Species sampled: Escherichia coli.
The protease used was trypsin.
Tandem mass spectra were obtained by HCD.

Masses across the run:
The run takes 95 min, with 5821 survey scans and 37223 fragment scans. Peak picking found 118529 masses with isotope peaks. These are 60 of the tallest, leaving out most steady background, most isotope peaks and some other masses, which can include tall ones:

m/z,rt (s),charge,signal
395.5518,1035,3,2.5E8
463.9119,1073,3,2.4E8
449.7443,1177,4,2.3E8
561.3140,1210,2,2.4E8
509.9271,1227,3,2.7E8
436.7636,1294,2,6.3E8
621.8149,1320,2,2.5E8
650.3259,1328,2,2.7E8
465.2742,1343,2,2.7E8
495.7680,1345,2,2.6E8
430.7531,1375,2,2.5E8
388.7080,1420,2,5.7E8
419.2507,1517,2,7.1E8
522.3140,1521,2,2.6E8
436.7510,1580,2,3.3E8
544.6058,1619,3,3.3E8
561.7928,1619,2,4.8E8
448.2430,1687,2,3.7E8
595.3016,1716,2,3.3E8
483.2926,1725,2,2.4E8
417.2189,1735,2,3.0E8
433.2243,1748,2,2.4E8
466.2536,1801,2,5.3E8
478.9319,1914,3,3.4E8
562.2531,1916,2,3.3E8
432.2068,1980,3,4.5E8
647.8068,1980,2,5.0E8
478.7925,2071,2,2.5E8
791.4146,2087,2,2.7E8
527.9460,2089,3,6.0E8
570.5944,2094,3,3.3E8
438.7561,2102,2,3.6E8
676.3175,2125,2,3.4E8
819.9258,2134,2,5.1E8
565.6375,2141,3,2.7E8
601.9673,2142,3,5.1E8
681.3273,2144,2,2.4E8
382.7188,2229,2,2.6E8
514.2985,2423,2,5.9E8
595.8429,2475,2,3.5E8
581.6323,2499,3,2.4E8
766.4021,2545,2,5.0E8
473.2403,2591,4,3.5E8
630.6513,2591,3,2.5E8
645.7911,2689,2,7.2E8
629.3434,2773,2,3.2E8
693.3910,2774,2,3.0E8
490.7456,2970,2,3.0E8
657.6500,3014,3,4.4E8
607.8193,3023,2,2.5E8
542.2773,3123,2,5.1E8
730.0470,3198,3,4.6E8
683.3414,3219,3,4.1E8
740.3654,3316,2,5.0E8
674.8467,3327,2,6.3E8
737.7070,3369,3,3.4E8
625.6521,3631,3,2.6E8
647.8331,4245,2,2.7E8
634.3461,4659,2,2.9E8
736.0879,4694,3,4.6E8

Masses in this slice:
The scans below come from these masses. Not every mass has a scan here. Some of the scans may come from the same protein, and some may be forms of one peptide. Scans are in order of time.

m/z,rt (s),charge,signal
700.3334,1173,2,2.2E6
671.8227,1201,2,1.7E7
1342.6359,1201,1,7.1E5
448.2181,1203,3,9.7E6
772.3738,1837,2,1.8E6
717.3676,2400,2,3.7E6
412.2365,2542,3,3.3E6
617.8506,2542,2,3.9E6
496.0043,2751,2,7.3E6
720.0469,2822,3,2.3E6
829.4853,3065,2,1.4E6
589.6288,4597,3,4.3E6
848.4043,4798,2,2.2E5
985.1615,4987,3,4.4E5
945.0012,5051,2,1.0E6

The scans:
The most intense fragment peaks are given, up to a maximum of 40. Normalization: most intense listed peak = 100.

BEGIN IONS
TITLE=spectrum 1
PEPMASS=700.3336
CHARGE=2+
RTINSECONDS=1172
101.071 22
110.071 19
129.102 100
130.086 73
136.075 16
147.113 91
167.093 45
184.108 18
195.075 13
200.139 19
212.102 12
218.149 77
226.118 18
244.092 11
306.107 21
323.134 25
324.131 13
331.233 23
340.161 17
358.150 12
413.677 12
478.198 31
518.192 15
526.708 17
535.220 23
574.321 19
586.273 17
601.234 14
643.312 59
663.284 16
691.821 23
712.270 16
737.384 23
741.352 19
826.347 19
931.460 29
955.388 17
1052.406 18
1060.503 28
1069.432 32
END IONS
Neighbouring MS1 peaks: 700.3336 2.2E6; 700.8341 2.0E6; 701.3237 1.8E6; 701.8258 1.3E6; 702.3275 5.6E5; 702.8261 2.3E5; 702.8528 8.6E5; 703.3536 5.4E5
Best hit: NPQEH(+57.02)YNELAK (confidence 0.75); alternatively something else (confidence 0.25)
Protein: Phosphoglucomutase (pgm, P36938), if the peptide is right
Ion assignments: {"147.11": "y1", "218.15": "y2", "331.23": "y3", "574.32": "y5", "737.38": "y6", "931.46": "y7", "1060.50": "y8", "643.31": "y10^2+", "212.10": "b2", "340.16": "b3", "663.28": "b5", "826.35": "b6", "413.68": "b6^2+", "1069.43": "b8", "535.22": "b8^2+", "129.10": "y1-H2O", "130.09": "y1-NH3", "200.14": "y2-H2O", "586.27": "y9-NH3^2+", "195.08": "b2-NH3", "323.13": "b3-NH3", "1052.41": "b8-NH3", "526.71": "b8-NH3^2+", "184.11": "a2", "691.82": "precursor-NH3^2+", "226.12": "int. PQ", "244.09": "int. NE", "324.13": "int. EH(+57.02)", "358.15": "int. H(+57.02)Y", "601.23": "int. EH(+57.02)YN", "101.07": "imm Q", "110.07": "imm H", "136.08": "imm Y"}

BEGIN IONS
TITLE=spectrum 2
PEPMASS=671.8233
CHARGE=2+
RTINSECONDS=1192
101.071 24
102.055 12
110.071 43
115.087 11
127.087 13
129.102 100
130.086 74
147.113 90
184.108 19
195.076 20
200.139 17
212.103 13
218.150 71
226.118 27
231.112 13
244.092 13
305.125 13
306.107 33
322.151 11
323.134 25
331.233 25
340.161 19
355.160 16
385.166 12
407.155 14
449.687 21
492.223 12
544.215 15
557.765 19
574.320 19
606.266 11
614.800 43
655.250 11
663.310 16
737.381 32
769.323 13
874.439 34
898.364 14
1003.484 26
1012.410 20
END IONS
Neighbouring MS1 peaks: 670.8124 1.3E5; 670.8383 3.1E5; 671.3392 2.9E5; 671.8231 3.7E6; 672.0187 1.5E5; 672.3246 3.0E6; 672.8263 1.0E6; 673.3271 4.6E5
Best hit: NPQEHYNELAK (confidence 0.99)
Protein: Phosphoglucomutase (pgm, P36938)
Ion assignments: {"147.11": "y1", "218.15": "y2", "331.23": "y3", "574.32": "y5", "737.38": "y6", "874.44": "y7", "1003.48": "y8", "614.80": "y10^2+", "212.10": "b2", "340.16": "b3", "606.27": "b5", "769.32": "b6", "385.17": "b6^2+", "1012.41": "b8", "129.10": "y1-H2O", "130.09": "y1-NH3", "200.14": "y2-H2O", "557.77": "y9-NH3^2+", "195.08": "b2-NH3", "322.15": "b3-H2O", "323.13": "b3-NH3", "184.11": "a2", "663.31": "precursor-NH3^2+", "226.12": "int. PQ", "244.09": "int. NE", "355.16": "int. PQE", "407.16": "int. YNE", "492.22": "int. PQEH", "544.22": "int. EHYN", "101.07": "imm Q", "102.06": "imm E", "110.07": "imm H"}

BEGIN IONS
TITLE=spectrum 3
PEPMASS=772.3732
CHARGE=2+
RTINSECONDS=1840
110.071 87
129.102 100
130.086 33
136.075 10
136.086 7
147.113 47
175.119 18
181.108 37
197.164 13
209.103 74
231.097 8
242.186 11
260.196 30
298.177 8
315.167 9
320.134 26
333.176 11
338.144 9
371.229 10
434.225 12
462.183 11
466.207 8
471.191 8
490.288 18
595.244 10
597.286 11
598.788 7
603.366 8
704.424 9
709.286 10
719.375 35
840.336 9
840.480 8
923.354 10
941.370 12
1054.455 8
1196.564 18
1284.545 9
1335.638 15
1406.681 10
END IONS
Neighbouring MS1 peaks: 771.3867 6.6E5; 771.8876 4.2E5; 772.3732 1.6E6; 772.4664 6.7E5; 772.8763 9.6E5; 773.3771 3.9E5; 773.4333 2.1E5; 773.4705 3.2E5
Best hit: HAEQENMTLTELK (confidence 0.99)
Protein: N(4)-acetylcytidine amidohydrolase (yqfB, P67604)
Ion assignments: {"147.11": "y1", "260.20": "y2", "490.29": "y4", "603.37": "y5", "704.42": "y6", "1335.64": "y11", "1406.68": "y12", "209.10": "b2", "338.14": "b3", "466.21": "b4", "595.24": "b5", "709.29": "b6", "840.34": "b7", "941.37": "b8", "471.19": "b8^2+", "1054.46": "b9", "1284.55": "b11", "129.10": "y1-H2O", "130.09": "y1-NH3", "242.19": "y2-H2O", "371.23": "y3-H2O", "320.13": "b3-H2O", "923.35": "b8-H2O", "462.18": "b8-H2O^2+", "181.11": "a2", "231.10": "int. TE", "110.07": "imm H"}

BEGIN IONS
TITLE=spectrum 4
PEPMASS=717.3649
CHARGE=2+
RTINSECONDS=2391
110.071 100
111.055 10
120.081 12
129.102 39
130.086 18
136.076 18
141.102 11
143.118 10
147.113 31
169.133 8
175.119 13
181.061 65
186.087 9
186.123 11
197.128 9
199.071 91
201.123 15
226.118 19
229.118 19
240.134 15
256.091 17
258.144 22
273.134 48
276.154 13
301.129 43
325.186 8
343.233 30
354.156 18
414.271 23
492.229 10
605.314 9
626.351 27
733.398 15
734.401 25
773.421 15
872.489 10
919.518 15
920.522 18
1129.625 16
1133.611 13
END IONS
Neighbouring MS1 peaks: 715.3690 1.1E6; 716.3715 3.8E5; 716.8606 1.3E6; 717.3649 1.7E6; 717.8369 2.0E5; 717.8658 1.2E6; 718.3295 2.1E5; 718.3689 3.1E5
Best hit: HYASAISVLTDEK (confidence 0.90)
Protein: Tryptophan biosynthesis protein TrpCF (trpC, Q8X7B7)
Ion assignments: {"147.11": "y1", "276.15": "y2", "492.23": "y4", "605.31": "y5", "1133.61": "y11", "301.13": "b2", "129.10": "y1-H2O", "130.09": "y1-NH3", "258.14": "y2-H2O", "354.16": "b3-H2O", "273.13": "a2", "110.07": "imm H", "136.08": "imm Y"}

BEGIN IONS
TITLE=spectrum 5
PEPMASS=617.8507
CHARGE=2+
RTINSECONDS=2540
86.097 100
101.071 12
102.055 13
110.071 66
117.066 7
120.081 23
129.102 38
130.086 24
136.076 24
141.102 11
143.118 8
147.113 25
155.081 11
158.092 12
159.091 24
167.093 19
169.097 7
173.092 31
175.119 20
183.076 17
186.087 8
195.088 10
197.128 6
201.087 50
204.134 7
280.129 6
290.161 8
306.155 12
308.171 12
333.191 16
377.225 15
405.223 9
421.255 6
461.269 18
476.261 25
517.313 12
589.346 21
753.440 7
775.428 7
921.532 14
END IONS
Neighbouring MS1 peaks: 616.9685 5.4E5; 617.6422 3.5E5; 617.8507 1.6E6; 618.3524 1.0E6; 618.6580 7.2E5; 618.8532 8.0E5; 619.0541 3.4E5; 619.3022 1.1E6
Best hit: EALPAHVAIWK (confidence 0.99)
Protein: Tryptophan biosynthesis protein TrpCF (trpC, Q8X7B7)
Ion assignments: {"147.11": "y1", "333.19": "y2", "517.31": "y4", "753.44": "y6", "377.23": "y6^2+", "921.53": "y8", "461.27": "y8^2+", "201.09": "b2", "129.10": "y1-H2O", "130.09": "y1-NH3", "183.08": "b2-H2O", "102.06": "a1", "173.09": "a2", "141.10": "int. PA-CO", "169.10": "int. PA", "306.16": "int. PAH", "308.17": "int. AHV", "405.22": "int. PAHV", "421.26": "int. HVAI", "476.26": "int. PAHVA", "589.35": "int. PAHVAI", "86.10": "imm L/I", "110.07": "imm H", "159.09": "imm W"}

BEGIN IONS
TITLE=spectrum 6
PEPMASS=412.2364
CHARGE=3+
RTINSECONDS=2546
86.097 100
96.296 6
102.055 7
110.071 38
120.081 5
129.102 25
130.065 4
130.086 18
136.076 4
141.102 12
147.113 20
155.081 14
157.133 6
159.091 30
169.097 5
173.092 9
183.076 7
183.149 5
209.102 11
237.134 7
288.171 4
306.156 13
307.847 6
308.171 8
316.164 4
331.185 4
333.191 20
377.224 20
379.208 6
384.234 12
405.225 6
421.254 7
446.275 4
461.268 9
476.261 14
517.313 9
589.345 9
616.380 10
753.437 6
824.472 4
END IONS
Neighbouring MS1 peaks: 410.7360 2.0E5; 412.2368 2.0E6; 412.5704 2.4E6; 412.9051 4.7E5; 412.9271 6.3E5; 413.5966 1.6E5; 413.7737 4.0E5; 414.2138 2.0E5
The same neutral mass as scan 5, in a different charge state and at about the same time. Recurring here: that scan's y1, y2, y4, y6, y6^2+ and y8^2+.
Best hit: EALPAHVAIWK (confidence 0.99)
Protein: Tryptophan biosynthesis protein TrpCF (trpC, Q8X7B7)
Ion assignments: {"147.11": "y1", "333.19": "y2", "446.28": "y3", "517.31": "y4", "616.38": "y5", "753.44": "y6", "377.22": "y6^2+", "824.47": "y7", "461.27": "y8^2+", "307.85": "y8^3+", "129.10": "y1-H2O", "130.09": "y1-NH3", "316.16": "y2-NH3", "183.08": "b2-H2O", "102.06": "a1", "173.09": "a2", "141.10": "int. PA-CO", "169.10": "int. PA", "209.10": "int. AH", "237.13": "int. HV", "306.16": "int. PAH", "308.17": "int. AHV", "379.21": "int. AHVA", "405.23": "int. PAHV", "421.25": "int. HVAI", "476.26": "int. PAHVA", "589.35": "int. PAHVAI", "86.10": "imm L/I", "110.07": "imm H", "159.09": "imm W"}

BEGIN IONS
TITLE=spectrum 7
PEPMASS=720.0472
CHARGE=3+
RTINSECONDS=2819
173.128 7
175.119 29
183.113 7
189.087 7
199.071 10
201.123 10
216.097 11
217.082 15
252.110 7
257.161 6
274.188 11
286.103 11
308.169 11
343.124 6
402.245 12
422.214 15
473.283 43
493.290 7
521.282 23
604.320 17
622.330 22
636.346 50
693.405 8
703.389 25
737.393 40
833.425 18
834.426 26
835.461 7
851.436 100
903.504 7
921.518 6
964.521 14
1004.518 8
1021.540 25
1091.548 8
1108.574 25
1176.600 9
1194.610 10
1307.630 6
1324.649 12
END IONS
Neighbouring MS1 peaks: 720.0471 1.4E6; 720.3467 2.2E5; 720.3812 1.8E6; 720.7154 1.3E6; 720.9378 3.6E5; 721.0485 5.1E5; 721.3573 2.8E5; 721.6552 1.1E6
Best hit: LGHNVTVISESGINTYAQVR (confidence 0.99)
Protein: Tryptophan biosynthesis protein TrpCF (trpC, Q8X7B7)
Ion assignments: {"175.12": "y1", "274.19": "y2", "402.25": "y3", "473.28": "y4", "636.35": "y5", "737.39": "y6", "851.44": "y7", "964.52": "y8", "1021.54": "y9", "1108.57": "y10", "1324.65": "y12", "308.17": "b3", "422.21": "b4", "521.28": "b5", "622.33": "b6", "921.52": "b9", "1194.61": "b12", "257.16": "y2-NH3", "833.43": "y7-H2O", "1004.52": "y9-NH3", "1091.55": "y10-NH3", "1307.63": "y12-NH3", "604.32": "b6-H2O", "703.39": "b7-H2O", "903.50": "b9-H2O", "1176.60": "b12-H2O", "493.29": "a5", "173.13": "int. VT-CO", "183.11": "int. VT-H2O", "189.09": "int. SE-CO", "199.07": "int. SE-H2O", "201.12": "int. VT", "216.10": "int. NT", "217.08": "int. SE", "252.11": "int. HN"}

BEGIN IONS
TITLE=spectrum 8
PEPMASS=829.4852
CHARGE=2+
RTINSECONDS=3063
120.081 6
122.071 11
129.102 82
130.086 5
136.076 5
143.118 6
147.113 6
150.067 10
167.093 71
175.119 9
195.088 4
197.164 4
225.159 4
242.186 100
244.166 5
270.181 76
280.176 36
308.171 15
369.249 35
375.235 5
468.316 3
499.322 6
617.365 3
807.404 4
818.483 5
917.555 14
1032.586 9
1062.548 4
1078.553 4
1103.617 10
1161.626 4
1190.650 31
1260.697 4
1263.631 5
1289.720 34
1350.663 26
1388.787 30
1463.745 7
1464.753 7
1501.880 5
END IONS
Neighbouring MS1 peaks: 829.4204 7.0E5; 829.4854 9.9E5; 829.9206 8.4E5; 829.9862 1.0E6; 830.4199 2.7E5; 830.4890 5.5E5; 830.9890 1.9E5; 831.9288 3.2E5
Best hit: (+57.02)-VLVVSADVYRPAAIK (confidence 0.85); alternatively something else (confidence 0.15)
Protein: Signal recognition particle protein (ffh, P0AGD9)
Ion assignments: {"147.11": "y1", "499.32": "y5", "818.48": "y7", "917.56": "y8", "1032.59": "y9", "1103.62": "y10", "1190.65": "y11", "1289.72": "y12", "1388.79": "y13", "1501.88": "y14", "270.18": "b2", "369.25": "b3", "468.32": "b4", "130.09": "y1-NH3", "129.10": "a1", "242.19": "a2", "136.08": "imm Y"}

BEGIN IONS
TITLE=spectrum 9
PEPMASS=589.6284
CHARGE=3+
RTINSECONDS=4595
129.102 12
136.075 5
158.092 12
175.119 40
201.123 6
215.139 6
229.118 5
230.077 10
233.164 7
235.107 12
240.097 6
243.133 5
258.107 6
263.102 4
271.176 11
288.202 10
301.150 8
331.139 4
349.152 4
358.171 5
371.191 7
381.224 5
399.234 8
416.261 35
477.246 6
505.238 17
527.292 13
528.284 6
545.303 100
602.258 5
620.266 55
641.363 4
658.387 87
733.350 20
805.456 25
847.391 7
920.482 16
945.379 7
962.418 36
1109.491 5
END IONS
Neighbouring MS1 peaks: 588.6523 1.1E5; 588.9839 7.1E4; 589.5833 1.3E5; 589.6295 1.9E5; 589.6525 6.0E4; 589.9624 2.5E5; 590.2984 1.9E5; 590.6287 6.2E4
Best hit: KGDGFDLNDFLEQLR (confidence 0.99)
Protein: Signal recognition particle protein (ffh, P0AGD9)
Ion assignments: {"175.12": "y1", "288.20": "y2", "416.26": "y3", "545.30": "y4", "658.39": "y5", "805.46": "y6", "920.48": "y7", "301.15": "b3", "358.17": "b4", "505.24": "b5", "620.27": "b6", "733.35": "b7", "847.39": "b8", "962.42": "b9", "1109.49": "b10", "158.09": "y1-NH3", "271.18": "y2-NH3", "399.23": "y3-NH3", "527.29": "y4-H2O", "641.36": "y5-NH3", "602.26": "b6-H2O", "477.25": "a5", "201.12": "int. DL-CO", "215.14": "int. LE-CO", "229.12": "int. DL", "230.08": "int. ND", "235.11": "int. FD-CO", "240.10": "int. EQ-H2O", "243.13": "int. LE", "258.11": "int. EQ", "263.10": "int. FD", "371.19": "int. LEQ"}

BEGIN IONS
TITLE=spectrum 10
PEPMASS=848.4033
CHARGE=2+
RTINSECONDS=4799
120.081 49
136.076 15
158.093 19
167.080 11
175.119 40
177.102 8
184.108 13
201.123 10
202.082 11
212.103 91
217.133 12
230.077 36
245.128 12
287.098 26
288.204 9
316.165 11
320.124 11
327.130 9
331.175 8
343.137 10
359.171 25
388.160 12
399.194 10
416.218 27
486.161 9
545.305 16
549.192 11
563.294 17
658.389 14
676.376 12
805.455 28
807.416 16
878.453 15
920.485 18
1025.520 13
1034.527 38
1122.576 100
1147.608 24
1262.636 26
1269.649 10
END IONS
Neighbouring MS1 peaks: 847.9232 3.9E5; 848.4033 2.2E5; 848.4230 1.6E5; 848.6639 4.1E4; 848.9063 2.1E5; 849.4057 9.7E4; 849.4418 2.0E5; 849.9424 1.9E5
Relative to scan 9, this peptide measures about 71.07 Da lighter. Shared peaks include that scan's y1, y2, y4, y5, y6 and y7. Moved by the same mass: scan 9's b3 to 230.08 (b2 here), b4 to 287.10 (b3 here), b6 to 549.19 (b5 here).
Best hit: (+57.02)-GDGFDLNDFLEQLR (confidence 0.70); alternatively something else (confidence 0.30)
Protein: Signal recognition particle protein (ffh, P0AGD9), if the peptide is right
Ion assignments: {"175.12": "y1", "288.20": "y2", "545.31": "y4", "658.39": "y5", "805.46": "y6", "920.49": "y7", "1034.53": "y8", "1147.61": "y9", "1262.64": "y10", "230.08": "b2", "287.10": "b3", "549.19": "b5", "158.09": "y1-NH3", "202.08": "a2", "320.12": "int. DGF", "120.08": "imm F"}

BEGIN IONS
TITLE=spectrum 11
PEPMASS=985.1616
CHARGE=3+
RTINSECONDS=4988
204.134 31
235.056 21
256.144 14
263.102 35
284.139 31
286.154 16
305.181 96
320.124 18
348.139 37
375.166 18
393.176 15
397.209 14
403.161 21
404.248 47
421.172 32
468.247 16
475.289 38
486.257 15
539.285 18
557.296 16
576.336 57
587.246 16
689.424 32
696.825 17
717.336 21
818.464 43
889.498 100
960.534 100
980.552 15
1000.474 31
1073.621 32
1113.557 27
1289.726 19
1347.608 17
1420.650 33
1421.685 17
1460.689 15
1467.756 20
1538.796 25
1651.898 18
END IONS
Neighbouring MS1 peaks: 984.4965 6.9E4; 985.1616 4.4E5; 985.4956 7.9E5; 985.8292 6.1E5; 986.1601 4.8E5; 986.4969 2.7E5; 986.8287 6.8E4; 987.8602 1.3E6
Best hit: FDGTPWSTDKDGIIMCLLAAEITAVTGK (confidence 0.99)
Protein: Phosphoglucomutase (pgm, P36938)
Ion assignments: {"204.13": "y2", "305.18": "y3", "404.25": "y4", "475.29": "y5", "576.34": "y6", "689.42": "y7", "818.46": "y8", "889.50": "y9", "960.53": "y10", "1073.62": "y11", "1289.73": "y13", "263.10": "b2", "320.12": "b3", "421.17": "b4", "1420.65": "b13", "403.16": "b4-H2O", "393.18": "a4", "235.06": "int. MC", "256.14": "int. PW-CO", "284.14": "int. PW", "348.14": "int. IMC", "375.17": "int. WST", "587.25": "int. PWSTD"}

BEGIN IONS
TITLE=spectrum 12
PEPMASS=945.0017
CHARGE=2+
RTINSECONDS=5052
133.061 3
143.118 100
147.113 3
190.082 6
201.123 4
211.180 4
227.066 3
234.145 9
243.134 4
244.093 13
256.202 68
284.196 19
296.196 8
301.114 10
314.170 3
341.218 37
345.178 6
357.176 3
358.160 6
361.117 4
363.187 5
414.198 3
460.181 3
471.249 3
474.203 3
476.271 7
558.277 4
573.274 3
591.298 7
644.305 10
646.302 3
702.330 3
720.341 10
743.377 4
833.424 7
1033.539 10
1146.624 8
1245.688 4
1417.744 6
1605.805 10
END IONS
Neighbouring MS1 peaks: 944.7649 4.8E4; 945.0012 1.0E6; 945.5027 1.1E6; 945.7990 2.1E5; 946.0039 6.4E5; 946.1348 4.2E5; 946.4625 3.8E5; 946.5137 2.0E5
Best hit: (+57.02)-ILGMGDVLSLIEDIESK (confidence 0.75); alternatively something else (confidence 0.25)
Protein: Signal recognition particle protein (ffh, P0AGD9), if the peptide is right
Ion assignments: {"147.11": "y1", "234.15": "y2", "363.19": "y3", "476.27": "y4", "591.30": "y5", "720.34": "y6", "833.42": "y7", "1033.54": "y9", "1146.62": "y10", "1245.69": "y11", "1417.74": "y13", "1605.81": "y15", "284.20": "b2", "341.22": "b3", "644.31": "b6", "743.38": "b7", "345.18": "y3-H2O", "702.33": "y6-H2O", "143.12": "a1", "256.20": "a2", "201.12": "int. LS", "243.13": "int. IE", "358.16": "int. IED", "361.12": "int. GMGD"}

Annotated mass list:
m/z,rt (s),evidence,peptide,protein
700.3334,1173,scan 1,NPQEH(+57.02)YNELAK (uncertain),"pgm, if the peptide is right"
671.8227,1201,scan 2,NPQEHYNELAK,pgm
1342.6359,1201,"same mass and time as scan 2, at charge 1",NPQEHYNELAK,pgm
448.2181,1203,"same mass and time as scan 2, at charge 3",NPQEHYNELAK,pgm
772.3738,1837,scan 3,HAEQENMTLTELK,yqfB
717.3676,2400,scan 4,HYASAISVLTDEK,trpC
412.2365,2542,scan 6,EALPAHVAIWK,trpC
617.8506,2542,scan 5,EALPAHVAIWK,trpC
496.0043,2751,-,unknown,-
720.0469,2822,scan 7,LGHNVTVISESGINTYAQVR,trpC
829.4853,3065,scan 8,(+57.02)-VLVVSADVYRPAAIK,ffh
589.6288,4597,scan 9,KGDGFDLNDFLEQLR,ffh
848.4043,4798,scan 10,(+57.02)-GDGFDLNDFLEQLR (uncertain),"ffh, if the peptide is right"
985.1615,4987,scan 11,FDGTPWSTDKDGIIMCLLAAEITAVTGK,pgm
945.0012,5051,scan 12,(+57.02)-ILGMGDVLSLIEDIESK (uncertain),"ffh, if the peptide is right"

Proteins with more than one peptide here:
- Scans 2 and 11: 2 peptides of Phosphoglucomutase (pgm, P36938). These scans cover residues 400-438 of its 546 residues. Scan 1 may belong here too.
- Scans 4, 5, 6 and 7: 3 peptides of Tryptophan biosynthesis protein TrpCF (trpC, Q8X7B7). These scans cover residues 80-92, 206-225 and 348-358 of its 453 residues.
- Scans 8 and 9: 2 peptides of Signal recognition particle protein (ffh, P0AGD9). These scans cover residues 132-146 and 325-339 of its 453 residues. Scans 10 and 12 may belong here too.